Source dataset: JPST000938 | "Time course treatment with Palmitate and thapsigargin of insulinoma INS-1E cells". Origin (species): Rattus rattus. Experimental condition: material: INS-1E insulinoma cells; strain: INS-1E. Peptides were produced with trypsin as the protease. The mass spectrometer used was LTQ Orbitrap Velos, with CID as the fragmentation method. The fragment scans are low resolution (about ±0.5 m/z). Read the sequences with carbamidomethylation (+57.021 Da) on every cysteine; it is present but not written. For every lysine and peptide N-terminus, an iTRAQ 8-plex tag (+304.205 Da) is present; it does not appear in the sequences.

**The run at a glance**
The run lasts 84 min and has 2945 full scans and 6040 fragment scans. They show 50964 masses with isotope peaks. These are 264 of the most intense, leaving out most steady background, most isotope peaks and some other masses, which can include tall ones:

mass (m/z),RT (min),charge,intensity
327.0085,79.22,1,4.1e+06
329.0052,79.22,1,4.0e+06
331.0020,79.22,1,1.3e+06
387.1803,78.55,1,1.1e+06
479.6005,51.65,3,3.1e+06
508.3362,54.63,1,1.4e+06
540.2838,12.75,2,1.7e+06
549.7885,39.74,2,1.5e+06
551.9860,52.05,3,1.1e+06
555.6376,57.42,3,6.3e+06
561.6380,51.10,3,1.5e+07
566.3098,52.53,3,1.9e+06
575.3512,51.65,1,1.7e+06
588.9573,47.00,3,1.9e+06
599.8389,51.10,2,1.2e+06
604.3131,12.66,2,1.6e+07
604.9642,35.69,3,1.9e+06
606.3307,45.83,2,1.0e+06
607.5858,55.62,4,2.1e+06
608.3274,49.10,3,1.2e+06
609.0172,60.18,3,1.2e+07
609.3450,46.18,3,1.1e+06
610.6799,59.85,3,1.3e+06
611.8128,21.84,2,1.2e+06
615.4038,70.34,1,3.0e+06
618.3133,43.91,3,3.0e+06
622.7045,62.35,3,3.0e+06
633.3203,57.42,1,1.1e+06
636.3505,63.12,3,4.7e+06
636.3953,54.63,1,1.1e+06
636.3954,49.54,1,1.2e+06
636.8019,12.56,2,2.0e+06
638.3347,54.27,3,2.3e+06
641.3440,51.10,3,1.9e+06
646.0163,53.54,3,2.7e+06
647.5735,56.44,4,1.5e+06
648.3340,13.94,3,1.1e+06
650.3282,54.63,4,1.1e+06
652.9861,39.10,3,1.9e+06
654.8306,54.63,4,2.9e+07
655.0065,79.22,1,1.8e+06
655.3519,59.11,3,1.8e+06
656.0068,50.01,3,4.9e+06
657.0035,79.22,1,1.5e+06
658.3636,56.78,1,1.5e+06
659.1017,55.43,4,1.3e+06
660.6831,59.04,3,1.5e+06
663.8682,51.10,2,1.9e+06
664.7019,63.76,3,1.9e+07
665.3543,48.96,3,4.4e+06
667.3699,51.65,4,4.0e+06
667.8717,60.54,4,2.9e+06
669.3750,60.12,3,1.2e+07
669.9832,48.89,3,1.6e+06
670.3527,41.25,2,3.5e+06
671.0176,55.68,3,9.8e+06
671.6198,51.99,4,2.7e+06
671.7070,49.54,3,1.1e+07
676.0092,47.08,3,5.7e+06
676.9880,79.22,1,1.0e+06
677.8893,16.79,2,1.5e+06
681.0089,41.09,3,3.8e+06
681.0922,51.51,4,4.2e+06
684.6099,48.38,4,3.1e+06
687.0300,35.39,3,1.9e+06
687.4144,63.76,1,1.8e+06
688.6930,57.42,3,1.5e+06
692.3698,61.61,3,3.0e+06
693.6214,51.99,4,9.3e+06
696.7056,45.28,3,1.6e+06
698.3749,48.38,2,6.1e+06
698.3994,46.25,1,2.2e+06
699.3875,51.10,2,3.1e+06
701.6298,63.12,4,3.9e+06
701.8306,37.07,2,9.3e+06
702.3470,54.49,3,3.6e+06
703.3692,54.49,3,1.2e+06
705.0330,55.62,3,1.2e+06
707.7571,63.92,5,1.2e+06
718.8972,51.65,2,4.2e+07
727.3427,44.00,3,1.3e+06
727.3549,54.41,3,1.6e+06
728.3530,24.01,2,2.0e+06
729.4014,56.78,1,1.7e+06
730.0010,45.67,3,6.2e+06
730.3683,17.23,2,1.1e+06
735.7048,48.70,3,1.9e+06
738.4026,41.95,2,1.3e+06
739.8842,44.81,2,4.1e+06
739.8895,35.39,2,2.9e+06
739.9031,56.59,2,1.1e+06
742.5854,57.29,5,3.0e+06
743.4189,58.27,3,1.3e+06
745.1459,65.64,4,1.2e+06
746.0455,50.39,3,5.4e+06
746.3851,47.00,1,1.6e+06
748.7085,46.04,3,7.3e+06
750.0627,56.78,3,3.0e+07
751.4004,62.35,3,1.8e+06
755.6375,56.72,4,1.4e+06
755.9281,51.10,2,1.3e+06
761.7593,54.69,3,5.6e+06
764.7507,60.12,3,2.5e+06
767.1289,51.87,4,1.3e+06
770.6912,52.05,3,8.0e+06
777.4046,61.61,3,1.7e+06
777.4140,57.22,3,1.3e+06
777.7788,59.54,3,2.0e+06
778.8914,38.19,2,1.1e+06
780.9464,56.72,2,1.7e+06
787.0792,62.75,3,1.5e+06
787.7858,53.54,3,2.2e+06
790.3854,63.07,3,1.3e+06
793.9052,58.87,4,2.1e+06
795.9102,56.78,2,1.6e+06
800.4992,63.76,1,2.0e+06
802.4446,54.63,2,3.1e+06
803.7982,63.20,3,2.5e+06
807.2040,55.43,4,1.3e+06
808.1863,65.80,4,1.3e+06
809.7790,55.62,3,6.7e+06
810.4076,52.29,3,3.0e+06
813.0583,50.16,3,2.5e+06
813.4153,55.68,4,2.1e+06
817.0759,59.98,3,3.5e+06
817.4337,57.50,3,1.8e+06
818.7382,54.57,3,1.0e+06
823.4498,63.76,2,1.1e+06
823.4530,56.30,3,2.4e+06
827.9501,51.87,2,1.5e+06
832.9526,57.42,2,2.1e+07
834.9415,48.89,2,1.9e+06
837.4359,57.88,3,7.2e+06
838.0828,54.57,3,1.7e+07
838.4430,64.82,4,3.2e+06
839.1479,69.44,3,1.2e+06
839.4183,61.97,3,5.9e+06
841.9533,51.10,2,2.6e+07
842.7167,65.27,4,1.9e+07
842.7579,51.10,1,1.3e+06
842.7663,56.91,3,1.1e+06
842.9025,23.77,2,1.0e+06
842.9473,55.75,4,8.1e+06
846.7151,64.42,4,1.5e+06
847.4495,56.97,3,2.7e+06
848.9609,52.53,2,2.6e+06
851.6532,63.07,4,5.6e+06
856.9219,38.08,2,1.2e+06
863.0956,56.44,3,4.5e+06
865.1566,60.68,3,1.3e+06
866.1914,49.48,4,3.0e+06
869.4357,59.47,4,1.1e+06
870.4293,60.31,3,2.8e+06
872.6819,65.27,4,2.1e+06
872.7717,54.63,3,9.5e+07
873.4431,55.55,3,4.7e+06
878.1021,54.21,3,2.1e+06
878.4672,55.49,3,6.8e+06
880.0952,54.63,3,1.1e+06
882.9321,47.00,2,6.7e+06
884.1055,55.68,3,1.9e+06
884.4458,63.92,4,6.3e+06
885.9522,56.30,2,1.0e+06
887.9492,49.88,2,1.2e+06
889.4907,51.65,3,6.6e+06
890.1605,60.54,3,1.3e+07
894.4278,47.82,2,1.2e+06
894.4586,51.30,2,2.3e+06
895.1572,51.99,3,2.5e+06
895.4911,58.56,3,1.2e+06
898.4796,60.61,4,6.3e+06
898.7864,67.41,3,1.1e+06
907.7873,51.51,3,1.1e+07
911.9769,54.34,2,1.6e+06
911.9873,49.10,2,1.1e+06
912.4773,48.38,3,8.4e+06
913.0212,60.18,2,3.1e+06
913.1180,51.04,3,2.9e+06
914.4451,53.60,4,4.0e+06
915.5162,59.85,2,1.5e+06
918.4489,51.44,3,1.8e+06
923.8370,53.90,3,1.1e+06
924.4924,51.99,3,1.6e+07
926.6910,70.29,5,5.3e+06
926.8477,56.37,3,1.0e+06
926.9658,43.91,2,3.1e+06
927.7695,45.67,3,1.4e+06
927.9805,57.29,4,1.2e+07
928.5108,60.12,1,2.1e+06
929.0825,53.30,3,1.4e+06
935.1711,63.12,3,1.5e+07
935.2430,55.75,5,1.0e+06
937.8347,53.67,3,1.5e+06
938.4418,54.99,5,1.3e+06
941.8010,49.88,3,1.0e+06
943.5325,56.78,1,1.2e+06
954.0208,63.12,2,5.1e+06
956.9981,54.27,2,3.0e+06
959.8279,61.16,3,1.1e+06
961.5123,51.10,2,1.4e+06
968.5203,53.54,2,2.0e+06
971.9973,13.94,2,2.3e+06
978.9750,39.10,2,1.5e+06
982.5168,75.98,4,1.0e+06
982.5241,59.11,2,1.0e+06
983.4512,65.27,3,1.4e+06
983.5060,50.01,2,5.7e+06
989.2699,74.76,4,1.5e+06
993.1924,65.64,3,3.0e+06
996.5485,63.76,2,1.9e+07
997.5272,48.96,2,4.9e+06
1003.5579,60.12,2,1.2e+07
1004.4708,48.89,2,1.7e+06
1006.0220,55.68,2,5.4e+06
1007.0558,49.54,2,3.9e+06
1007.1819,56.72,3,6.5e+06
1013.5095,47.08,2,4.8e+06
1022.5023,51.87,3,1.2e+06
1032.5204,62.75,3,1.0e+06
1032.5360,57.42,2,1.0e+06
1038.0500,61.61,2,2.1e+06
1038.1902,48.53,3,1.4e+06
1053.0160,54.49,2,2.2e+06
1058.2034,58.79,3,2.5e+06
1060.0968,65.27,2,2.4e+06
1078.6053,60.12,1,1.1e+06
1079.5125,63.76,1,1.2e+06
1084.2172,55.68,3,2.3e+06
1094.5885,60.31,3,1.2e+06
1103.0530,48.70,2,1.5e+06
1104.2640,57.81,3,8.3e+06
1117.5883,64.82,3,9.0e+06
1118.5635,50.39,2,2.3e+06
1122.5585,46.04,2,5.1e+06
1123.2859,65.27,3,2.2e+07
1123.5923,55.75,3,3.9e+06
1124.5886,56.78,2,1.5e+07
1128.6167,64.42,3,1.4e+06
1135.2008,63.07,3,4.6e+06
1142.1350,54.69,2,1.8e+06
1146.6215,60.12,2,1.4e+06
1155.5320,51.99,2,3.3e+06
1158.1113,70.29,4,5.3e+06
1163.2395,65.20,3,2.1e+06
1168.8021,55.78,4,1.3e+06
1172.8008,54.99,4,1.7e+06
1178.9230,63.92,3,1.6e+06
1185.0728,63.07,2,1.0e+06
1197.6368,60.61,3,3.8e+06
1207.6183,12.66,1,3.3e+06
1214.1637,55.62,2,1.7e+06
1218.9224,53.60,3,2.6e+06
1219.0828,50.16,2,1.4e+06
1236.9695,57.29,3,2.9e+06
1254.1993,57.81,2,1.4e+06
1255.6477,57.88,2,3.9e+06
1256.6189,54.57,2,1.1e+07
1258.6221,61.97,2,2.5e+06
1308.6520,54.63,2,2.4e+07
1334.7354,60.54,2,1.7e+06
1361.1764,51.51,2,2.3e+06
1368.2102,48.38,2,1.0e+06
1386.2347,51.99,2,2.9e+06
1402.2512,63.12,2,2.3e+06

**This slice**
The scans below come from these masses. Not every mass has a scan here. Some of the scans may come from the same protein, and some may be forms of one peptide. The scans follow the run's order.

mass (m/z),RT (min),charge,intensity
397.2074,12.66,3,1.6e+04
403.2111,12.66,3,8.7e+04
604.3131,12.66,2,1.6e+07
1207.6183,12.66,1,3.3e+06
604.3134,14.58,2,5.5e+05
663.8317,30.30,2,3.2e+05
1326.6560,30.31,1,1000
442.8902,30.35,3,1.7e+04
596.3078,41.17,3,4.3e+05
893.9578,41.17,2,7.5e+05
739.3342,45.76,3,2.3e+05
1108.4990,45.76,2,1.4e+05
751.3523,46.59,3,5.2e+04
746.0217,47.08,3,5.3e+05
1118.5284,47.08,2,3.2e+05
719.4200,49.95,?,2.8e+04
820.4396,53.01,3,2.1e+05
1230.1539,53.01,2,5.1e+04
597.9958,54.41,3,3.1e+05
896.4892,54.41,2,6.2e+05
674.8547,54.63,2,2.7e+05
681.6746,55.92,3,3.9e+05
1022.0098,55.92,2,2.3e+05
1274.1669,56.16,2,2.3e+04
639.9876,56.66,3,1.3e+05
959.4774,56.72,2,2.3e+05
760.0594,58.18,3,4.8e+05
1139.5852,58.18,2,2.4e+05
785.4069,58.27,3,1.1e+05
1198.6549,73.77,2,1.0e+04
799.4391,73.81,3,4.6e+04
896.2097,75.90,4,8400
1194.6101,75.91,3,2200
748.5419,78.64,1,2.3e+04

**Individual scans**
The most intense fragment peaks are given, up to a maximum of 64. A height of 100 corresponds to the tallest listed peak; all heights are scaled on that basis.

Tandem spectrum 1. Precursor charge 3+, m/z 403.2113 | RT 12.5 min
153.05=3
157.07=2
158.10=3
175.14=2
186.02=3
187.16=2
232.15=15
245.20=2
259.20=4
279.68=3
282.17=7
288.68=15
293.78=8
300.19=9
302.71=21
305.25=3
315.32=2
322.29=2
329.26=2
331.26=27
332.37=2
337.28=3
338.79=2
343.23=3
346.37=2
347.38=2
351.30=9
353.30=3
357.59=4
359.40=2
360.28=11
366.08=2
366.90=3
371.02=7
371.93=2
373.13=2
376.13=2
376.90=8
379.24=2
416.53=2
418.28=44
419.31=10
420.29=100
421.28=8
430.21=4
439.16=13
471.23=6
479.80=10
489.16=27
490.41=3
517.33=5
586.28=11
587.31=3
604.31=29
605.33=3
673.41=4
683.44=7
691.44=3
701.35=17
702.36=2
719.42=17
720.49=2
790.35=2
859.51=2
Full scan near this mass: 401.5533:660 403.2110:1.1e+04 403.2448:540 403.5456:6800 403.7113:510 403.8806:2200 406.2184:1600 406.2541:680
Best candidate: DPSDASVGR
Posterior probability: 99%
Protein: Secretogranin-1 (Chgb, O35314, Rattus norvegicus)
What each peak is: y2 (232.15) | y3 (331.26) | y4 (418.28) | y5++ (245.20) | y6++ (302.71) | y7 (691.44) | y7++ (346.37) | b1 (420.29) | b2 (517.33) | b4 (719.42) | b4++ (360.28) | b6++ (439.16) | y1-NH3 (158.10) | b4-H2O (701.35) | b4-H2O++ (351.30) | b6-H2O++ (430.21) | b7-H2O++ (479.80) | y6-H2O or b3-H2O (586.28) | y6 or b3 (604.31) | y4 isotope (419.31) | b1 isotope (421.28) | b4-H2O isotope (702.36) | b4 isotope (720.49)

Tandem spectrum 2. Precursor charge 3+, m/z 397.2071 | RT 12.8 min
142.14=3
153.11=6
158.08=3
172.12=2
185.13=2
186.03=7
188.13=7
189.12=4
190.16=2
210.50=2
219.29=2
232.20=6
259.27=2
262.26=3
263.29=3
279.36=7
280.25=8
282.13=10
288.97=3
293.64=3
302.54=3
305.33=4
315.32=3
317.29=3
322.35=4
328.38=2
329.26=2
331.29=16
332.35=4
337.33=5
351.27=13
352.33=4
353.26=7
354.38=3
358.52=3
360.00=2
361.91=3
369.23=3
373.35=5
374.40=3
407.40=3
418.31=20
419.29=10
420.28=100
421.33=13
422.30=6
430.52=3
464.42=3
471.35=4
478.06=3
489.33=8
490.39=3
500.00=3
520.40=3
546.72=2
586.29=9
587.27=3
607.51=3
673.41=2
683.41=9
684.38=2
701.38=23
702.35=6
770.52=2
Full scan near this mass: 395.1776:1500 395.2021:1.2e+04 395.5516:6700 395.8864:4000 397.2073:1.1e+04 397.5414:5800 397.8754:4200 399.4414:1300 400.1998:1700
Best candidate: DPS(-h2o)DASVGR
Posterior probability: 45%
Other possibilities: DPSD(-h2o)ASVGR [40%]
Protein: Secretogranin-1 (Chgb, O35314, Rattus norvegicus)
What each peak is (top candidate): y2 (232.20) | y3 (331.29) | y4 (418.31) | y7 (673.41) | y8 (770.52) | b1 (420.28) | b3 (586.29) | b4 (701.38) | b4++ (351.27) | b4-H2O (683.41) | b1 isotope (421.33) | b4-H2O isotope (684.38) | b4 isotope (702.35)

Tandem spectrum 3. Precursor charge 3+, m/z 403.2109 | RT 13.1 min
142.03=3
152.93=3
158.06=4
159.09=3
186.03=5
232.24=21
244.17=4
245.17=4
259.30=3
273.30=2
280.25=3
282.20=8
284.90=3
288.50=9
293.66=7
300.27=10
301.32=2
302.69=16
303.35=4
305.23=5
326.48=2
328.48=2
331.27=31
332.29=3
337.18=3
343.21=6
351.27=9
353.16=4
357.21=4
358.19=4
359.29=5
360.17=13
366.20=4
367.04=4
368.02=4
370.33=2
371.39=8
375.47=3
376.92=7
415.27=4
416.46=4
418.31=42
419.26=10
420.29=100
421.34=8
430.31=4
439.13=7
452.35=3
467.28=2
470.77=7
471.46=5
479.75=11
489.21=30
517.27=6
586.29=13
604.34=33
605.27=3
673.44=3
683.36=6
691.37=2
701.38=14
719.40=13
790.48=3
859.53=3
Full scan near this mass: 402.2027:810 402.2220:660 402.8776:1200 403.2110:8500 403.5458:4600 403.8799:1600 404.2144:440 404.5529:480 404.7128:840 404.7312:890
Same precursor as scan 1. Recurring here: scan 1's b1, b4, b4++, y2, y3, y4, y6++ and y7.
Best candidate: DPSDASVGR
Posterior probability: 99%
Protein: Secretogranin-1 (Chgb, O35314, Rattus norvegicus)
What each peak is: y2 (232.24) | y3 (331.27) | y4 (418.31) | y6++ (302.69) | y7 (691.37) | b1 (420.29) | b4 (719.40) | b4++ (360.17) | b5 (790.48) | b4-H2O (701.38) | b4-H2O++ (351.27) | b7-H2O++ (479.75) | y6-H2O or b3-H2O (586.29) | y6 or b3 (604.34) | y4 isotope (419.26) | b1 isotope (421.34)

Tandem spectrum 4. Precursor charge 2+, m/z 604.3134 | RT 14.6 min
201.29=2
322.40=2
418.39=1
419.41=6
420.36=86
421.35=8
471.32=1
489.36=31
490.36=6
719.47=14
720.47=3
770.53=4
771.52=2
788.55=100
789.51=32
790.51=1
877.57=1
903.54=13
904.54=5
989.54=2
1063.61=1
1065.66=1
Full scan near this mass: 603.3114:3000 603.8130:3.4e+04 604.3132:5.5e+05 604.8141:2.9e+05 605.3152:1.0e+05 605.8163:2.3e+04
The same neutral mass as scan 3, in a different charge state, but 2 min later. The peaks in common include scan 3's b1, b4 and b5.
Best candidate: DPSDASVGR
Posterior probability: 99%
Protein: Secretogranin-1 (Chgb, O35314, Rattus norvegicus)
What each peak is: y5 (489.36) | y8 (788.55) | b1 (420.36) | b4 (719.47) | b5 (790.51) | b6 (877.57) | y8-H2O (770.53) | b1 isotope (421.35) | y5 isotope (490.36) | b4 isotope (720.47) | y8 isotope (789.51)

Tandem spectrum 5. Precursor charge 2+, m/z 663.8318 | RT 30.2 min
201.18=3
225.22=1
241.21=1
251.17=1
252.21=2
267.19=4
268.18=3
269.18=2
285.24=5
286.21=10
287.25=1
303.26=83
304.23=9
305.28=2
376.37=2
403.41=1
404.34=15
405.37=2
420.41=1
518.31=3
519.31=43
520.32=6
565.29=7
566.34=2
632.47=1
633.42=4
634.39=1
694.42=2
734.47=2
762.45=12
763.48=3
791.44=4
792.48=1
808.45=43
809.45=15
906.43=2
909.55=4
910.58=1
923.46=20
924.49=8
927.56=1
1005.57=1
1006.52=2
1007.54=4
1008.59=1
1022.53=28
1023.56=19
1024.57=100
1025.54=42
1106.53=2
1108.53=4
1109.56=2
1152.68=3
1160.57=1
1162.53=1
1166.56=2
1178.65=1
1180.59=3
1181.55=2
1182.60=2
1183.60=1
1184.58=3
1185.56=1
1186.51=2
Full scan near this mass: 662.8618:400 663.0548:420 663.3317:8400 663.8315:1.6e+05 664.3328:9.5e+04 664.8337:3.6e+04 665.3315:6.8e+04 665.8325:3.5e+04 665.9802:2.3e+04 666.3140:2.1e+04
Best candidate: VDNEFDQR
Posterior probability: 99%
Protein: Cytoplasmic dynein 1 heavy chain 1 (Dync1h1, P38650, Rattus norvegicus)
What each peak is: y2 (303.26) | y4 (565.29) | y6 (808.45) | y7 (923.46) | b1 (404.34) | b2 (519.31) | b3 (633.42) | b4 (762.45) | b5 (909.55) | b6 (1024.57) | b7 (1152.68) | y2-H2O (285.24) | y2-NH3 (286.21) | y6-NH3 (791.44) | b6-H2O (1006.52) | b6-NH3 (1007.54) | a1 (376.37) | b1 isotope (405.37) | b2 isotope (520.32) | y4 isotope (566.34) | b3 isotope (634.39) | b4 isotope (763.48) | y6-NH3 isotope (792.48) | y6 isotope (809.45) | b5 isotope (910.58) | y7 isotope (924.49) | b6-NH3 isotope (1008.59) | b6 isotope (1025.54)

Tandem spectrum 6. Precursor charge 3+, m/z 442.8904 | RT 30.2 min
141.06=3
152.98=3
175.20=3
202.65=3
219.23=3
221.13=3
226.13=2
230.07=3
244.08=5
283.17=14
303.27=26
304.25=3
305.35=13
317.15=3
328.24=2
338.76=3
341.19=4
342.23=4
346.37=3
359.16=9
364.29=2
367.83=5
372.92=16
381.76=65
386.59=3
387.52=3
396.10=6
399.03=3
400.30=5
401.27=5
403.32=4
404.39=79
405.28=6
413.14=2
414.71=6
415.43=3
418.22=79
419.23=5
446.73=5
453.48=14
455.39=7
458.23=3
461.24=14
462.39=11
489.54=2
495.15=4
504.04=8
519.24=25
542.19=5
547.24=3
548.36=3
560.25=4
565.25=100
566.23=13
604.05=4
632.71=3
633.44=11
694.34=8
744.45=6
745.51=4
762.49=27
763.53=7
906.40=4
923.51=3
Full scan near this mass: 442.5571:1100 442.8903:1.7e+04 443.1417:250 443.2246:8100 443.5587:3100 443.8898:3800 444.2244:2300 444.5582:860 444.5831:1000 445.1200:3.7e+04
The same neutral mass as scan 5, in a different charge state and at about the same time. Recurring here: that scan's b1, b2, b3, b4, y2, y4 and y7.
Best candidate: VDNEFDQR
Posterior probability: 99%
Protein: Cytoplasmic dynein 1 heavy chain 1 (Dync1h1, P38650, Rattus norvegicus)
What each peak is: y1 (175.20) | y2 (303.27) | y3 (418.22) | y4 (565.25) | y4++ (283.17) | y5 (694.34) | y7 (923.51) | b1 (404.39) | b2 (519.24) | b3 (633.44) | b4 (762.49) | b4++ (381.76) | y3-NH3 (401.27) | y7-H2O++ (453.48) | b4-H2O (744.45) | b4-H2O++ (372.92) | b6-H2O++ (504.04) | b1 isotope (405.28) | y3 isotope (419.23) | y4 isotope (566.23) | b4 isotope (763.53)

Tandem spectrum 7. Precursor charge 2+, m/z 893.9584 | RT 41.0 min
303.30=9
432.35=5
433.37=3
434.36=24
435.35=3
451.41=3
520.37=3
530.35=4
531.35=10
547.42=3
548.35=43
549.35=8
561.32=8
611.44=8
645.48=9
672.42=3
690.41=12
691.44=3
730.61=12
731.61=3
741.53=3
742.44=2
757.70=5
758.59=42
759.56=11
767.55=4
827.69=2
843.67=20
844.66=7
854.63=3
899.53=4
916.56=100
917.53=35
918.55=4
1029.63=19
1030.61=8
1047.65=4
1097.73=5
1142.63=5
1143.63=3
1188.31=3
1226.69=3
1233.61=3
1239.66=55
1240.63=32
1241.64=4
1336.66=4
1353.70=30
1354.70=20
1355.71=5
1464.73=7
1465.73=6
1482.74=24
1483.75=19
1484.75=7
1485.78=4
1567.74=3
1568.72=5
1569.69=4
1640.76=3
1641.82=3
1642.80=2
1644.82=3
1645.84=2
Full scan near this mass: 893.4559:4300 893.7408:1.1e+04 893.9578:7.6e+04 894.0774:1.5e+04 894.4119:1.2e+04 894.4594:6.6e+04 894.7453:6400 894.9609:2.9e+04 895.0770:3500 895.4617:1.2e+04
Best candidate: ENPLLPEEEEQR
Posterior probability: 99%
Protein: Eukaryotic translation initiation factor 4 gamma 2 (Eif4g2, A0ABZ3NNC4, Rattus norvegicus)
What each peak is: y2 (303.30) | y3 (432.35) | y4 (561.32) | y5 (690.41) | y7 (916.56) | y8 (1029.63) | y9 (1142.63) | y10 (1239.66) | y11 (1353.70) | b1 (434.36) | b2 (548.35) | b3 (645.48) | b4 (758.59) | b7 (1097.73) | b8 (1226.69) | y5-H2O (672.42) | y7-NH3 (899.53) | y11-NH3 (1336.66) | b2-H2O (530.35) | b2-NH3 (531.35) | b4-NH3 (741.53) | b5-NH3 (854.63) | a2 (520.37) | a4 (730.61) | a5 (843.67) | b1 isotope (435.35) | b2 isotope (549.35) | y5 isotope (691.44) | b4 isotope (759.56) | y7 isotope (917.53) | y8 isotope (1030.61) | y9 isotope (1143.63) | y10 isotope (1240.63) | y11 isotope (1354.70)

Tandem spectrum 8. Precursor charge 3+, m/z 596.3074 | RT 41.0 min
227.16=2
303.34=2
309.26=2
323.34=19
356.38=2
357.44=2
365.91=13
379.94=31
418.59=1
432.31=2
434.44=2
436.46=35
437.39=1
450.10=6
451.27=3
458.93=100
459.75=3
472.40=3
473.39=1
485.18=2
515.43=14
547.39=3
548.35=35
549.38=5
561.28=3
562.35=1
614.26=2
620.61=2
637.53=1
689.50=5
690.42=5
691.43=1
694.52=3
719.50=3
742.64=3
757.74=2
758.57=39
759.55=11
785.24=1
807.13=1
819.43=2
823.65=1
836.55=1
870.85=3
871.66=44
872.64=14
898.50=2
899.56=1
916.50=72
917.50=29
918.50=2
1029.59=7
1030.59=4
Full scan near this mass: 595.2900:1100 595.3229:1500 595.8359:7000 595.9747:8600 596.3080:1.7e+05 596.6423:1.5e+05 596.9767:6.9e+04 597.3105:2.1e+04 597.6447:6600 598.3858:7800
Same neutral mass as scan 7, at another charge and at about the same time. Shared peaks include that scan's b2, b4, y2, y3, y4, y5, y7 and y8.
Best candidate: ENPLLPEEEEQR
Posterior probability: 99%
Protein: Eukaryotic translation initiation factor 4 gamma 2 (Eif4g2, A0ABZ3NNC4, Rattus norvegicus)
What each peak is: y2 (303.34) | y3 (432.31) | y4 (561.28) | y5 (690.42) | y6 (819.43) | y7 (916.50) | y7++ (458.93) | y8 (1029.59) | y8++ (515.43) | b1 (434.44) | b2 (548.35) | b3++ (323.34) | b4 (758.57) | b4++ (379.94) | b5 (871.66) | b5++ (436.46) | y4 isotope (562.35) | y5 isotope (691.43) | b4 isotope (759.55) | b5 isotope (872.64) | y7 isotope (917.50) | y8 isotope (1030.59)

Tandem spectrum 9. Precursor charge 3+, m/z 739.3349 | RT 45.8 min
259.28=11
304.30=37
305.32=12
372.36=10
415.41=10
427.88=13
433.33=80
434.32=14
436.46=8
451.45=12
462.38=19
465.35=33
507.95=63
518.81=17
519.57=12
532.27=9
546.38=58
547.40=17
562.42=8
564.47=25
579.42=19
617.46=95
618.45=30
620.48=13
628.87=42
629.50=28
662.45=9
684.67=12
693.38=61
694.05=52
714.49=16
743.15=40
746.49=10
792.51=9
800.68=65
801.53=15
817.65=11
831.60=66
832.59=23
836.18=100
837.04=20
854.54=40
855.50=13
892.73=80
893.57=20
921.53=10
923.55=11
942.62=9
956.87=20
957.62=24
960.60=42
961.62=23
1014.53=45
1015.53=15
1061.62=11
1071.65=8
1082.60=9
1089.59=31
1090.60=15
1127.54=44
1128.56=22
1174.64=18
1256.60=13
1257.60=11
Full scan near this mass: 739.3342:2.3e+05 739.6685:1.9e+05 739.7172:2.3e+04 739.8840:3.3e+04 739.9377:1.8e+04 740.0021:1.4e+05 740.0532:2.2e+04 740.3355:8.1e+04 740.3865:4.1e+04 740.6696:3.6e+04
Best candidate: CNM(ox)QCLEEVDALEER
Posterior probability: 99%
Protein: Thiopurine S-methyltransferase (Tpmt, Q9Z0T0, Rattus norvegicus)
What each peak is: y2 (304.30) | y3 (433.33) | y4 (546.38) | y5 (617.46) | y7 (831.60) | y8 (960.60) | y9 (1089.59) | b1 (465.35) | b2 (579.42) | b4 (854.54) | b5 (1014.53) | b6 (1127.54) | b7 (1256.60) | b7++ (628.87) | b8++ (693.38) | b9++ (743.15) | b10++ (800.68) | b11++ (836.18) | b12++ (892.73) | y6-H2O (714.49) | y8-H2O (942.62) | y9-H2O (1071.65) | b2-NH3 (562.42) | y3 isotope (434.32) | y4 isotope (547.40) | y5 isotope (618.45) | y7 isotope (832.59) | b4 isotope (855.50) | y8 isotope (961.62) | b5 isotope (1015.53) | y9 isotope (1090.60) | b6 isotope (1128.56) | b7 isotope (1257.60)

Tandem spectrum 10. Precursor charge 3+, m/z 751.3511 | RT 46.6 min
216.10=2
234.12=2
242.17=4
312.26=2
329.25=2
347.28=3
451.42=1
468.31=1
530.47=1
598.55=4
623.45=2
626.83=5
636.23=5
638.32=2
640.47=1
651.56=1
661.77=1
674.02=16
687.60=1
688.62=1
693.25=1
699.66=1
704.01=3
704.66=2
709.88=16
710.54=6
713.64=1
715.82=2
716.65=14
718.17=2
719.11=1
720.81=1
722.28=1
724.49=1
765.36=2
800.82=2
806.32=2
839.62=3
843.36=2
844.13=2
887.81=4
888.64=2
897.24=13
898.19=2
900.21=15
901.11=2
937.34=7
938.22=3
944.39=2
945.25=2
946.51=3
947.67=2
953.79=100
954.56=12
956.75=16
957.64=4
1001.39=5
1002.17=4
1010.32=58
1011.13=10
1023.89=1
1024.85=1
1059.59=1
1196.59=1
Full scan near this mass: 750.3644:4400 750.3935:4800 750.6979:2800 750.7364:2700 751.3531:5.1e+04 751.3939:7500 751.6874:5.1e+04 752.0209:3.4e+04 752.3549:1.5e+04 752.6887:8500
Best candidate: YCSSQIDAEM(diox)RDILQS
Posterior probability: 75%
Protein: Vitamin D-binding protein (Gc, P04276, Rattus norvegicus), if the peptide is right
What each peak is: y2 (234.12) | y3 (347.28) | b11++ (839.62) | b12++ (897.24) | b13++ (953.79) | b14++ (1010.32) | y3-H2O (329.25)

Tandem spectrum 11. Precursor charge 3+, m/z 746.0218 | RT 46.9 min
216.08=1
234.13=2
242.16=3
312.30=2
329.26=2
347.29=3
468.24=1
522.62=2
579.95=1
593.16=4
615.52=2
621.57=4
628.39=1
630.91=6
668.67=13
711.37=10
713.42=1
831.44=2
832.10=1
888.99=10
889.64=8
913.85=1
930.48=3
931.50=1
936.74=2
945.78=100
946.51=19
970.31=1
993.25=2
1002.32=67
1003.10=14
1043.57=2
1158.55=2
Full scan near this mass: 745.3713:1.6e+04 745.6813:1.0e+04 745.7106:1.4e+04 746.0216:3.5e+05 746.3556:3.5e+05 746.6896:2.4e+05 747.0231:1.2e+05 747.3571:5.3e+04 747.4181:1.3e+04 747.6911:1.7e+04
Best candidate: YCSSQIDAEM(ox)RDILQS
Posterior probability: 99%
Protein: Vitamin D-binding protein (Gc, P04276, Rattus norvegicus)
What each peak is: y2 (234.13) | y3 (347.29) | b2 (628.39) | b5 (930.48) | b6 (1043.57) | b7 (1158.55) | b11++ (831.44) | b12++ (888.99) | b13++ (945.78) | b14++ (1002.32) | y3-H2O (329.26) | b5 isotope (931.50)

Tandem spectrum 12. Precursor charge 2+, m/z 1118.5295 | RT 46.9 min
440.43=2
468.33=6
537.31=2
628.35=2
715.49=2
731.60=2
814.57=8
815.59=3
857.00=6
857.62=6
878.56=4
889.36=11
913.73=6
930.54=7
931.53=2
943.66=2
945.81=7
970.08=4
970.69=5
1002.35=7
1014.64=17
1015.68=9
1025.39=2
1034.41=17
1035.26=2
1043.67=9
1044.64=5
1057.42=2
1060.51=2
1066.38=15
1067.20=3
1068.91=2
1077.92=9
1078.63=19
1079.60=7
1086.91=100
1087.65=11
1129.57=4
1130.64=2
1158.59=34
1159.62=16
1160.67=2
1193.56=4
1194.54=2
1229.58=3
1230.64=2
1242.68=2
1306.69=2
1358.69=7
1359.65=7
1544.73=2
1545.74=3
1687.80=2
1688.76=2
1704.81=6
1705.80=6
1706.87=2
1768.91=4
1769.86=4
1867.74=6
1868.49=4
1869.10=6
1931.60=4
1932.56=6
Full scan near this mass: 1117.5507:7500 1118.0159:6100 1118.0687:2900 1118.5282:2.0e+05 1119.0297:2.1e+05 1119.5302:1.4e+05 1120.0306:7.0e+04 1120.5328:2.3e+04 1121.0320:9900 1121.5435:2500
The same neutral mass as scan 11, at another charge and at about the same time. Shared peaks include that scan's b2, b5, b6, b7 and b12++.
Best candidate: YCSSQIDAEM(ox)RDILQS
Posterior probability: 99%
Protein: Vitamin D-binding protein (Gc, P04276, Rattus norvegicus)
What each peak is: y7 (878.56) | y9 (1078.63) | y10 (1193.56) | y11 (1306.69) | y15 (1768.91) | b1 (468.33) | b2 (628.35) | b3 (715.49) | b5 (930.54) | b6 (1043.67) | b7 (1158.59) | b8 (1229.58) | b9 (1358.69) | b12++ (889.36) | b15++ (1066.38) | a1 (440.43) | b5 isotope (931.53) | b6 isotope (1044.64) | y9 isotope (1079.60) | b7 isotope (1159.62) | y10 isotope (1194.54) | b8 isotope (1230.64) | b9 isotope (1359.65) | y15 isotope (1769.86)

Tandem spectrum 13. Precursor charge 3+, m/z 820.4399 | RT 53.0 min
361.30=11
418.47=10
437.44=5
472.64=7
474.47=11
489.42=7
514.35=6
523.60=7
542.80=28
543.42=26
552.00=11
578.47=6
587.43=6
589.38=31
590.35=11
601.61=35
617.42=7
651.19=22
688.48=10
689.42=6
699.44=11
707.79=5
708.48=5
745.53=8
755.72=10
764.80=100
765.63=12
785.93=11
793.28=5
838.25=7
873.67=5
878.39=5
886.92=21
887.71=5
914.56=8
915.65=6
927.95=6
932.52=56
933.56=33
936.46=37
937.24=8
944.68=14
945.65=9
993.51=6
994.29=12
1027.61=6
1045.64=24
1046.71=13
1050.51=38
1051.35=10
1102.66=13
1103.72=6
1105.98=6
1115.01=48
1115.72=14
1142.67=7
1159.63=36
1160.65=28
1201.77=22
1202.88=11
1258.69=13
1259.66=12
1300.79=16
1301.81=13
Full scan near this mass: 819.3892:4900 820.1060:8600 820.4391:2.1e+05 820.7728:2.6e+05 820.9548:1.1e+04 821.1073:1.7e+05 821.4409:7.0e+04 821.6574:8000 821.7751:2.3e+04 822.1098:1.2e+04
Best candidate: LAQQAGATGVVNIDEVDLEGR
Posterior probability: 99%
Protein: Lamin B2 (Lmnb2, D3ZLC1, Rattus norvegicus)
What each peak is: y3 (361.30) | y4 (474.47) | y5 (589.38) | y6 (688.48) | y8 (932.52) | y10 (1159.63) | y11 (1258.69) | b1 (418.47) | b2 (489.42) | b3 (617.42) | b4 (745.53) | b6 (873.67) | b7 (944.68) | b9 (1102.66) | b9++ (552.00) | b10 (1201.77) | b10++ (601.61) | b11 (1300.79) | b11++ (651.19) | b13++ (764.80) | b15++ (886.92) | b16++ (936.46) | b17++ (993.51) | b18++ (1050.51) | b19++ (1115.01) | y8-H2O (914.56) | b13-H2O++ (755.72) | b8 or y9 (1045.64) | y5 isotope (590.35) | y8 isotope (933.56) | b7 isotope (945.65) | b9 isotope (1103.72) | y10 isotope (1160.65) | b10 isotope (1202.88) | y11 isotope (1259.66) | b11 isotope (1301.81)

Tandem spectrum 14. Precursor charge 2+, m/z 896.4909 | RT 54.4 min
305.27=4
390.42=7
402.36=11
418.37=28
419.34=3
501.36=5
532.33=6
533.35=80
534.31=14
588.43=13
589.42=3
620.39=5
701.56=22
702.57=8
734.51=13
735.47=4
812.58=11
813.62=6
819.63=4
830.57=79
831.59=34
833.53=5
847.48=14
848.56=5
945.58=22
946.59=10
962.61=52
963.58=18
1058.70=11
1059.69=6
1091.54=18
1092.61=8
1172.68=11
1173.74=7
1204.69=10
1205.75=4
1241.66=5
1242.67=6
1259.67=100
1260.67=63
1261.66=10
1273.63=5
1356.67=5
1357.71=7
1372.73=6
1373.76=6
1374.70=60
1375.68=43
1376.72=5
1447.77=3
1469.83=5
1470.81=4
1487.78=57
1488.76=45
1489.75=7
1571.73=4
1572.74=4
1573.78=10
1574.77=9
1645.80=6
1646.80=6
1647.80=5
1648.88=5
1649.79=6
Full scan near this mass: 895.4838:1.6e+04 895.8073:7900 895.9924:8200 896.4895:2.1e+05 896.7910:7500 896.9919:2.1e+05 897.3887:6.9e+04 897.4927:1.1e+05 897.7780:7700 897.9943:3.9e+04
Best candidate: IDSNLDELSVGLGR
Posterior probability: 99%
Protein: Synaptosomal-associated protein 29 (Snap29, F7FPA1, Rattus norvegicus)
What each peak is: y4 (402.36) | y5 (501.36) | y6 (588.43) | y7 (701.56) | y8 (830.57) | y10 (1058.70) | y11 (1172.68) | y12 (1259.67) | y13 (1374.70) | b1 (418.37) | b2 (533.35) | b3 (620.39) | b4 (734.51) | b5 (847.48) | b6 (962.61) | b7 (1091.54) | b8 (1204.69) | b11 (1447.77) | y8-H2O (812.58) | y12-H2O (1241.66) | y12-NH3 (1242.67) | y13-H2O (1356.67) | y13-NH3 (1357.71) | b9-H2O (1273.63) | b10-H2O (1372.73) | a1 (390.42) | a5 (819.63) | y9 or b6-NH3 (945.58) | b1 isotope (419.34) | b2 isotope (534.31) | y6 isotope (589.42) | y7 isotope (702.57) | b4 isotope (735.47) | y8-H2O isotope (813.62) | y8 isotope (831.59) | b5 isotope (848.56) | b6 isotope (963.58) | y10 isotope (1059.69) | b7 isotope (1092.61) | y11 isotope (1173.74) | b8 isotope (1205.75) | y12 isotope (1260.67) | y13 isotope (1375.68)

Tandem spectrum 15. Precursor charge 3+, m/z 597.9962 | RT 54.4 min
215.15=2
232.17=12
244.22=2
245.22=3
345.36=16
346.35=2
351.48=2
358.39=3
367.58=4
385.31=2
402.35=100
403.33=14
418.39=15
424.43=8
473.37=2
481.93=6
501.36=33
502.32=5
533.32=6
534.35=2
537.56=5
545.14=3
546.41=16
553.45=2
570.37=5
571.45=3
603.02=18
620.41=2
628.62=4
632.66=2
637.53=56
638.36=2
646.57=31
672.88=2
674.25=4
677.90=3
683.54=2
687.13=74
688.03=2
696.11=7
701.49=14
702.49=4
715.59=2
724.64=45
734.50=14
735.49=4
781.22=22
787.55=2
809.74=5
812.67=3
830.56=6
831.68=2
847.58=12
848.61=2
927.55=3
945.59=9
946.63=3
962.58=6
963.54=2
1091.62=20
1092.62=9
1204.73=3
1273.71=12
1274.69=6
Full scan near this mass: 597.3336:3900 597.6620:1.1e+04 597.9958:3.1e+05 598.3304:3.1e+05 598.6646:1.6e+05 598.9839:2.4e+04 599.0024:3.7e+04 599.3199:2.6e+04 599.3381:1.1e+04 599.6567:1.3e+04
Same neutral mass as scan 14, in a different charge state and at about the same time. Shared peaks include that scan's b4, b5, b6, b7, b8, y4, y5 and y7.
Best candidate: IDSNLDELSVGLGR
Posterior probability: 99%
Protein: Synaptosomal-associated protein 29 (Snap29, F7FPA1, Rattus norvegicus)
What each peak is: y2 (232.17) | y3 (345.36) | y4 (402.35) | y5 (501.36) | y7 (701.49) | y7++ (351.48) | y9 (945.59) | y9++ (473.37) | b1 (418.39) | b2 (533.32) | b3 (620.41) | b4 (734.50) | b5 (847.58) | b6 (962.58) | b7 (1091.62) | b7++ (546.41) | b8 (1204.73) | b8++ (603.02) | b9++ (646.57) | b10++ (696.11) | b11++ (724.64) | b12++ (781.22) | b13++ (809.74) | y4-NH3 (385.31) | y6-H2O (570.37) | y7-H2O (683.54) | y9-H2O (927.55) | b9-H2O (1273.71) | b9-H2O++ (637.53) | b10-H2O++ (687.13) | b11-H2O++ (715.59) | y4 isotope (403.33) | y5 isotope (502.32) | b2 isotope (534.35) | y7 isotope (702.49) | b4 isotope (735.49) | b5 isotope (848.61) | y9 isotope (946.63) | b6 isotope (963.54) | b7 isotope (1092.62)

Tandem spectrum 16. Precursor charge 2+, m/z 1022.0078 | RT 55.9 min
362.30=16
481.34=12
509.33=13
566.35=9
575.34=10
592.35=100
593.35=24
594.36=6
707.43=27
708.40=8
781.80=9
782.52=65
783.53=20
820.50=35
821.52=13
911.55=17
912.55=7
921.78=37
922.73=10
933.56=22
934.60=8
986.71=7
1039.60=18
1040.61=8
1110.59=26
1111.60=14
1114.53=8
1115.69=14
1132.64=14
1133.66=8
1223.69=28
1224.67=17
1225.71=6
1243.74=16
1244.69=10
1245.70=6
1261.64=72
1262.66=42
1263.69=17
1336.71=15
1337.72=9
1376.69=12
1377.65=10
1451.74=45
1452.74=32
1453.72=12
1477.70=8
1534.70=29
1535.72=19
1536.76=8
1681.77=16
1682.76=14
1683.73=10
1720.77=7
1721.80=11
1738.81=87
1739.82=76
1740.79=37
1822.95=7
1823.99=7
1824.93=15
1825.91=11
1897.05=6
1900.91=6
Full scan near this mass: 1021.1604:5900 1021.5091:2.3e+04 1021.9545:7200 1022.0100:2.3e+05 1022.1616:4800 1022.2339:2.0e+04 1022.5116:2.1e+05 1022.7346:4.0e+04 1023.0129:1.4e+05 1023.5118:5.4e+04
Best candidate: GFGTDEQAIIDCLGSR
Posterior probability: 99%
Protein: Annexin (Anxa11, F7FLB7, Rattus norvegicus)
What each peak is: y5 (592.35) | y6 (707.43) | y7 (820.50) | y8 (933.56) | y10 (1132.64) | y11 (1261.64) | y12 (1376.69) | y13 (1477.70) | y14 (1534.70) | y15 (1681.77) | b1 (362.30) | b2 (509.33) | b3 (566.35) | b5 (782.52) | b6 (911.55) | b7 (1039.60) | b8 (1110.59) | b9 (1223.69) | b10 (1336.71) | b11 (1451.74) | y5-NH3 (575.34) | y9-H2O (986.71) | y10-H2O (1114.53) | y10-NH3 (1115.69) | y11-H2O (1243.74) | a2 (481.34) | y5 isotope (593.35) | y6 isotope (708.40) | b5 isotope (783.53) | y7 isotope (821.52) | b6 isotope (912.55) | y8 isotope (934.60) | b7 isotope (1040.61) | b8 isotope (1111.60) | y10 isotope (1133.66) | b9 isotope (1224.67) | y11 isotope (1262.66) | b10 isotope (1337.72) | y12 isotope (1377.65) | b11 isotope (1452.74) | y14 isotope (1535.72) | y15 isotope (1682.76)

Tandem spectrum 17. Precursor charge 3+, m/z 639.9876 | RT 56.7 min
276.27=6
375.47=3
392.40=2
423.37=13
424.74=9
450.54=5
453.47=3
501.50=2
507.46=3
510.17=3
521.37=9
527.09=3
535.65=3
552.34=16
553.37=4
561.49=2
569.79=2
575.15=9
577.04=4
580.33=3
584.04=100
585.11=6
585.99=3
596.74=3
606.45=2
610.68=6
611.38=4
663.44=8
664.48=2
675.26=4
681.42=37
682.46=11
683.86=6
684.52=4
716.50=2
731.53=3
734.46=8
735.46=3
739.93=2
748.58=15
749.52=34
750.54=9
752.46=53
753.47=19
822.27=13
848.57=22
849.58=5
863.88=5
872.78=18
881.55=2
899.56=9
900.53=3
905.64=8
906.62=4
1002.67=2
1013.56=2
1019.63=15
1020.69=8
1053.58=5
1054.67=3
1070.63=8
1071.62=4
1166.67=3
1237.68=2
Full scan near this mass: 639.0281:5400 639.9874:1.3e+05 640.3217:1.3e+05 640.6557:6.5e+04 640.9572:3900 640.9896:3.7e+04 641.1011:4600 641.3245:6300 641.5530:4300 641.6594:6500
Best candidate: SELDVGNFAEEFTR
Posterior probability: 99%
Protein: Ribosomal protein S6 kinase (Rps6ka4, D3ZSB7, Rattus norvegicus)
What each peak is: y2 (276.27) | y3 (423.37) | y4 (552.34) | y5 (681.42) | y6 (752.46) | y7 (899.56) | y7++ (450.54) | y8 (1013.56) | y8++ (507.46) | y9 (1070.63) | b1 (392.40) | b2 (521.37) | b4 (749.52) | b5 (848.57) | b5++ (424.74) | b6 (905.64) | b7 (1019.63) | b8 (1166.67) | b8++ (584.04) | b9 (1237.68) | b11++ (748.58) | b12++ (822.27) | b13++ (872.78) | y5-H2O (663.44) | y6-H2O (734.46) | y7-H2O (881.55) | y9-NH3 (1053.58) | b4-H2O (731.53) | b8-H2O++ (575.15) | a3 (606.45) | y4 isotope (553.37) | y5 isotope (682.46) | b4 isotope (750.54) | y6 isotope (753.47) | b5 isotope (849.58) | y7 isotope (900.53) | b6 isotope (906.62) | b7 isotope (1020.69) | y9-NH3 isotope (1054.67) | y9 isotope (1071.62)

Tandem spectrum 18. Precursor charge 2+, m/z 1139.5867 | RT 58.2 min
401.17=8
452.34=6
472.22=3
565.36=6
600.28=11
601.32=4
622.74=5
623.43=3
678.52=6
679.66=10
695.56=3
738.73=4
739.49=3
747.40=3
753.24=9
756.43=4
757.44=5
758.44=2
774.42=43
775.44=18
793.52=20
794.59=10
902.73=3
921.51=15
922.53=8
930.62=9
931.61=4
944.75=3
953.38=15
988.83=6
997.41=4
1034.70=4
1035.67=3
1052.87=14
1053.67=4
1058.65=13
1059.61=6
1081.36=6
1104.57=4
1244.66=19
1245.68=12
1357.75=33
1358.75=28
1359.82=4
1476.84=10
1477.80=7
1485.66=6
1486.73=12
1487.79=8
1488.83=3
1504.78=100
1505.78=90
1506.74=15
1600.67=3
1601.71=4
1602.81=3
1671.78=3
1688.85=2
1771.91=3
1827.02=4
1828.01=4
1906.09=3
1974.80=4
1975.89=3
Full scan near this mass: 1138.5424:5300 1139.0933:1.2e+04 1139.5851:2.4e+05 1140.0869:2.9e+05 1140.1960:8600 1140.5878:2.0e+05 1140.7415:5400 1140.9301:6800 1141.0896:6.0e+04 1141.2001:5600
Best candidate: FLLDHQGELFPSTDAQGV
Posterior probability: 99%
Protein: Rho GTPase activating protein 1 (Arhgap1, A0A0G2JYR5, Rattus norvegicus)
What each peak is: y8 (774.42) | y9 (921.51) | y10 (1034.70) | y14 (1485.66) | y15 (1600.67) | y17 (1827.02) | b1 (452.34) | b2 (565.36) | b3 (678.52) | b4 (793.52) | b5 (930.62) | b6 (1058.65) | b8 (1244.66) | b9 (1357.75) | b9++ (679.66) | b10 (1504.78) | b10++ (753.24) | b12 (1688.85) | b14++ (953.38) | b16++ (1052.87) | y5-NH3 (472.22) | y8-H2O (756.43) | y8-NH3 (757.44) | b10-H2O (1486.73) | b13-H2O (1771.91) | a5 (902.73) | a10 (1476.84) | y8-NH3 isotope (758.44) | b4 isotope (794.59) | y9 isotope (922.53) | b5 isotope (931.61) | y10 isotope (1035.67) | b6 isotope (1059.61) | b8 isotope (1245.68) | b9 isotope (1358.75) | b10 isotope (1505.78) | y17 isotope (1828.01)

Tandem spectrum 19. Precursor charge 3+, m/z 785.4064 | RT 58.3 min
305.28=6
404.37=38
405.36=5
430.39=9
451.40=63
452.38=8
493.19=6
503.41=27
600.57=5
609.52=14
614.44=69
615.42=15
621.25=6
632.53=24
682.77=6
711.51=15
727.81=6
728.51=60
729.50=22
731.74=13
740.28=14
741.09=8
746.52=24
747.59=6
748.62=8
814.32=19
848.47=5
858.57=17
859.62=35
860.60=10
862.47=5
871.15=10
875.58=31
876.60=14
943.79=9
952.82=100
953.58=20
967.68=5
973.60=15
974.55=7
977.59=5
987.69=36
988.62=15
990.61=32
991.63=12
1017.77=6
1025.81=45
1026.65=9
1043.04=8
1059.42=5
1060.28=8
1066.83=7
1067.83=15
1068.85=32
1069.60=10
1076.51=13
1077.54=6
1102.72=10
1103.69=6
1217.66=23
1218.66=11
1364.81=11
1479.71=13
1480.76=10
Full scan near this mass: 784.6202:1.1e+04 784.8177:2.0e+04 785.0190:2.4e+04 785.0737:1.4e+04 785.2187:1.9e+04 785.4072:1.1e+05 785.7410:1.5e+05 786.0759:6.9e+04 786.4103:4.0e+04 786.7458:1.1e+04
Best candidate: VVENLQDDFDFNYK
Posterior probability: 99%
Protein: Signal transducer and activator of transcription 3 (Stat3, P52631, Rattus norvegicus)
What each peak is: y1 (451.40) | y2 (614.44) | y3 (728.51) | y4 (875.58) | y5 (990.61) | y9++ (748.62) | b1 (404.37) | b2 (503.41) | b3 (632.53) | b4 (746.52) | b5 (859.62) | b5++ (430.39) | b6 (987.69) | b7 (1102.72) | b8 (1217.66) | b8++ (609.52) | b9 (1364.81) | b10 (1479.71) | b11++ (814.32) | b12++ (871.15) | b13++ (952.82) | y3-NH3 (711.51) | y4-NH3 (858.57) | y5-NH3 (973.60) | b8-H2O++ (600.57) | b10-H2O++ (731.74) | b13-H2O++ (943.79) | b1 isotope (405.36) | y1 isotope (452.38) | y2 isotope (615.42) | b4 isotope (747.59) | b5 isotope (860.60) | y4 isotope (876.60) | y5-NH3 isotope (974.55) | b6 isotope (988.62) | y5 isotope (991.63) | b7 isotope (1103.69) | b8 isotope (1218.66) | b10 isotope (1480.76)

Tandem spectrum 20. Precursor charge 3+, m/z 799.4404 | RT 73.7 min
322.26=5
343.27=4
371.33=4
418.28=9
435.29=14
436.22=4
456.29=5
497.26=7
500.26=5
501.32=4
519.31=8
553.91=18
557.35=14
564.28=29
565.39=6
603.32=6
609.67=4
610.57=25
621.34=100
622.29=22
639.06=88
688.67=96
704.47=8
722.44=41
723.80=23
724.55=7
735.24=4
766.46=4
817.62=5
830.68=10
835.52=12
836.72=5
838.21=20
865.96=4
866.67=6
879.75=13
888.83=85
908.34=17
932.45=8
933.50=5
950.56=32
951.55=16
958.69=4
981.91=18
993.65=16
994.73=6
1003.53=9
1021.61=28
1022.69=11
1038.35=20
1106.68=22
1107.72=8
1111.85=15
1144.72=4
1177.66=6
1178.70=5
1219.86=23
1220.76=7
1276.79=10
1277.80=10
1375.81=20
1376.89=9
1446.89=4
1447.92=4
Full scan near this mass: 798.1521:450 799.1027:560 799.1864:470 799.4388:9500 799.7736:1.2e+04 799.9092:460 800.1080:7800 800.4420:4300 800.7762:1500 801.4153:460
Best candidate: ITPVDYLLGVADLTGELM(ox)R
Posterior probability: 99%
Protein: Translin-associated protein X (Tsnax, Q9JHB5, Rattus norvegicus)
What each peak is: y2 (322.26) | y3 (435.29) | y4 (564.28) | y5 (621.34) | y6 (722.44) | y7 (835.52) | y8 (950.56) | y9 (1021.61) | y11 (1177.66) | b2 (519.31) | b5 (830.68) | b6 (993.65) | b7 (1106.68) | b7++ (553.91) | b8 (1219.86) | b8++ (610.57) | b9 (1276.79) | b9++ (639.06) | b10 (1375.81) | b10++ (688.67) | b11 (1446.89) | b11++ (723.80) | b13++ (838.21) | b14++ (888.83) | b17++ (1038.35) | b18++ (1111.85) | y5-H2O (603.32) | y6-H2O (704.47) | y8-H2O (932.45) | y9-H2O (1003.53) | b14-H2O++ (879.75) | b15-H2O++ (908.34) | y3 isotope (436.22) | y4 isotope (565.39) | y5 isotope (622.29) | y8 isotope (951.55) | b6 isotope (994.73) | y9 isotope (1022.69) | b7 isotope (1107.72) | y11 isotope (1178.70) | b8 isotope (1220.76) | b9 isotope (1277.80) | b10 isotope (1376.89) | b11 isotope (1447.92)

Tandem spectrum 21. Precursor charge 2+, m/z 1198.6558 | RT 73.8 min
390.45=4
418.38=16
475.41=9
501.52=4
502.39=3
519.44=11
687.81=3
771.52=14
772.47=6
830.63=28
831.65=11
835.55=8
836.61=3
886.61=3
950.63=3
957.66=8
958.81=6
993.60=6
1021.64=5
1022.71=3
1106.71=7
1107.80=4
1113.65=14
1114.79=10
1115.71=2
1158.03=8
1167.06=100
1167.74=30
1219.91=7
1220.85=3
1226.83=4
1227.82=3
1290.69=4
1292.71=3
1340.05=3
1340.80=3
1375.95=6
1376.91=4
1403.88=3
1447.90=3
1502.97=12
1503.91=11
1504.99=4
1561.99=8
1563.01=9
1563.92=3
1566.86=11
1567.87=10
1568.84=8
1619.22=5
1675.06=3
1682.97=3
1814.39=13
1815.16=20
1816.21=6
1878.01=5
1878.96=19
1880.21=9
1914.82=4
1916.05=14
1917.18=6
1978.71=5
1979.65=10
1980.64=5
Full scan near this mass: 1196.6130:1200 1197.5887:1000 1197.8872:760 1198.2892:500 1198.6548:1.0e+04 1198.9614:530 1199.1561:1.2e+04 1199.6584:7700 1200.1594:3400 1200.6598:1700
Same neutral mass as scan 20, at another charge and at about the same time. Shared peaks include scan 20's b5, b6, b7, b8, b10, y7, y8 and y9.
Best candidate: ITPVDYLLGVADLTGELM(ox)R
Posterior probability: 99%
Protein: Translin-associated protein X (Tsnax, Q9JHB5, Rattus norvegicus)
What each peak is: y7 (835.55) | y8 (950.63) | y9 (1021.64) | y12 (1290.69) | y13 (1403.88) | y14 (1566.86) | y17 (1878.01) | b1 (418.38) | b2 (519.44) | b5 (830.63) | b6 (993.60) | b7 (1106.71) | b8 (1219.91) | b10 (1375.95) | b12 (1561.99) | b13 (1675.06) | b2-H2O (501.52) | b15-H2O (1815.16) | a1 (390.45) | b5 isotope (831.65) | y7 isotope (836.61) | y9 isotope (1022.71) | b7 isotope (1107.80) | b8 isotope (1220.85) | b10 isotope (1376.91) | b12 isotope (1563.01) | y14 isotope (1567.87) | b15-H2O isotope (1816.21)

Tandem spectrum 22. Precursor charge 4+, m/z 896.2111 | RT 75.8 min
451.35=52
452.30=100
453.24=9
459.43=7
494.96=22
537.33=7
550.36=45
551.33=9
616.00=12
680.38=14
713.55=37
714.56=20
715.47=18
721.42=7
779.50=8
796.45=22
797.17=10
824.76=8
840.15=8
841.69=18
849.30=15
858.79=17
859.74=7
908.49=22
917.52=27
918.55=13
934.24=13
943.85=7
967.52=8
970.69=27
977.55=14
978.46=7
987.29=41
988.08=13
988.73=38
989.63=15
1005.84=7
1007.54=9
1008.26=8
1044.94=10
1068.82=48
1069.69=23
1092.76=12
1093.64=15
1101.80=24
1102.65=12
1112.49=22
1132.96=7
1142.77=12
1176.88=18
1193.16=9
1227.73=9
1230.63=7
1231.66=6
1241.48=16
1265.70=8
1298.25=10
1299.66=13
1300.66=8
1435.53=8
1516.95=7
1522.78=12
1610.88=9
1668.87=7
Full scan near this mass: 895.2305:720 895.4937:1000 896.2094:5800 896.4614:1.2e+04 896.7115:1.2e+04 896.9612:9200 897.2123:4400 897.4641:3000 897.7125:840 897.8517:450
Best candidate: M(ox)PDGPVALEESYSAVM(ox)GIVTEVEQYVK
Posterior probability: 99%
Protein: a variant or close relative of Cytoplasmic dynein 1 heavy chain 1 (Dync1h1, P38650, Rattus norvegicus)
What each peak is: y1 (451.35) | y2 (550.36) | y3 (713.55) | y4 (841.69) | y5 (970.69) | y8 (1299.66) | y12++ (858.79) | y13++ (908.49) | y14++ (943.85) | y15++ (987.29) | y16++ (1068.82) | y17++ (1112.49) | y18++ (1176.88) | y19++ (1241.48) | b1 (452.30) | b4 (721.42) | b6 (917.52) | b6++ (459.43) | b7 (988.73) | b7++ (494.96) | b8 (1101.80) | b9 (1230.63) | b13++ (849.30) | b15++ (934.24) | b16++ (1007.54) | b18++ (1092.76) | b24++ (1435.53) | b25++ (1516.95) | b13-H2O++ (840.15) | b1 isotope (453.24) | y2 isotope (551.33) | y3 isotope (714.56) | b6 isotope (918.55) | b7 isotope (989.63) | b8 isotope (1102.65) | b9 isotope (1231.66) | y8 isotope (1300.66)

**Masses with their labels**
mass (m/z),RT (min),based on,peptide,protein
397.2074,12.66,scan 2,DPS(-h2o)DASVGR (site uncertain),Chgb
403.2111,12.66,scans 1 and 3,DPSDASVGR,Chgb
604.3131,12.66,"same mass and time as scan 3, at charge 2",DPSDASVGR,Chgb
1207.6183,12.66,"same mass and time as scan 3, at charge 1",DPSDASVGR,Chgb
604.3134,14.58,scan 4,DPSDASVGR,Chgb
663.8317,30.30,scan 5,VDNEFDQR,Dync1h1
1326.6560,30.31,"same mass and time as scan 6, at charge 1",VDNEFDQR,Dync1h1
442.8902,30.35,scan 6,VDNEFDQR,Dync1h1
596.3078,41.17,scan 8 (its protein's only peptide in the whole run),ENPLLPEEEEQR,Eif4g2 (rests on one peptide)
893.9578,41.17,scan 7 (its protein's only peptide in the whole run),ENPLLPEEEEQR,Eif4g2 (rests on one peptide)
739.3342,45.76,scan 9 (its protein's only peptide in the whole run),CNM(ox)QCLEEVDALEER,Tpmt (rests on one peptide)
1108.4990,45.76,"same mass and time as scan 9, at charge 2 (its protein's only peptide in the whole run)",CNM(ox)QCLEEVDALEER,Tpmt (rests on one peptide)
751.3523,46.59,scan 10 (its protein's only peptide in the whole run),YCSSQIDAEM(diox)RDILQS (uncertain),"Gc, if the peptide is right (rests on one peptide)"
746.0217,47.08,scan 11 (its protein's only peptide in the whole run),YCSSQIDAEM(ox)RDILQS,Gc (rests on one peptide)
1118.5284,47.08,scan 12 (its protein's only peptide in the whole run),YCSSQIDAEM(ox)RDILQS,Gc (rests on one peptide)
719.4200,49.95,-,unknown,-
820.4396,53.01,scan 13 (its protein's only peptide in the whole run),LAQQAGATGVVNIDEVDLEGR,Lmnb2 (rests on one peptide)
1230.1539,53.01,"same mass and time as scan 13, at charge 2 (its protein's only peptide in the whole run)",LAQQAGATGVVNIDEVDLEGR,Lmnb2 (rests on one peptide)
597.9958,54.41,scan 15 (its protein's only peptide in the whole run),IDSNLDELSVGLGR,Snap29 (rests on one peptide)
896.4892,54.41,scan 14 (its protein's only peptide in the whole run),IDSNLDELSVGLGR,Snap29 (rests on one peptide)
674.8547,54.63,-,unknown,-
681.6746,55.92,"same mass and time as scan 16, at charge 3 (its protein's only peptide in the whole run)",GFGTDEQAIIDCLGSR,Anxa11 (rests on one peptide)
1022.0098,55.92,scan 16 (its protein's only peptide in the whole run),GFGTDEQAIIDCLGSR,Anxa11 (rests on one peptide)
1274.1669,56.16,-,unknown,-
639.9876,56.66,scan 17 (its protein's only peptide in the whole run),SELDVGNFAEEFTR,Rps6ka4 (rests on one peptide)
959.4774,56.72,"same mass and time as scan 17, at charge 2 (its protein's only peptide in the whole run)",SELDVGNFAEEFTR,Rps6ka4 (rests on one peptide)
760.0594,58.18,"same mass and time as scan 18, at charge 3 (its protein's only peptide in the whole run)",FLLDHQGELFPSTDAQGV,Arhgap1 (rests on one peptide)
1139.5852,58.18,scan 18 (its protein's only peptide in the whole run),FLLDHQGELFPSTDAQGV,Arhgap1 (rests on one peptide)
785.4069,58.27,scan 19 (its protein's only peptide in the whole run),VVENLQDDFDFNYK,Stat3 (rests on one peptide)
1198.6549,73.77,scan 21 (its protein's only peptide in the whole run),ITPVDYLLGVADLTGELM(ox)R,Tsnax (rests on one peptide)
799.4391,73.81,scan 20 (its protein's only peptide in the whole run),ITPVDYLLGVADLTGELM(ox)R,Tsnax (rests on one peptide)
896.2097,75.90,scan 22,M(ox)PDGPVALEESYSAVM(ox)GIVTEVEQYVK,a variant or close relative of Dync1h1
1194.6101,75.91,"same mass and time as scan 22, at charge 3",M(ox)PDGPVALEESYSAVM(ox)GIVTEVEQYVK,a variant or close relative of Dync1h1
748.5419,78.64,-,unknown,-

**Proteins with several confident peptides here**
- Scans 5, 6 and 22: 2 peptides of Cytoplasmic dynein 1 heavy chain 1 (Dync1h1, P38650, Rattus norvegicus) or of its close relatives.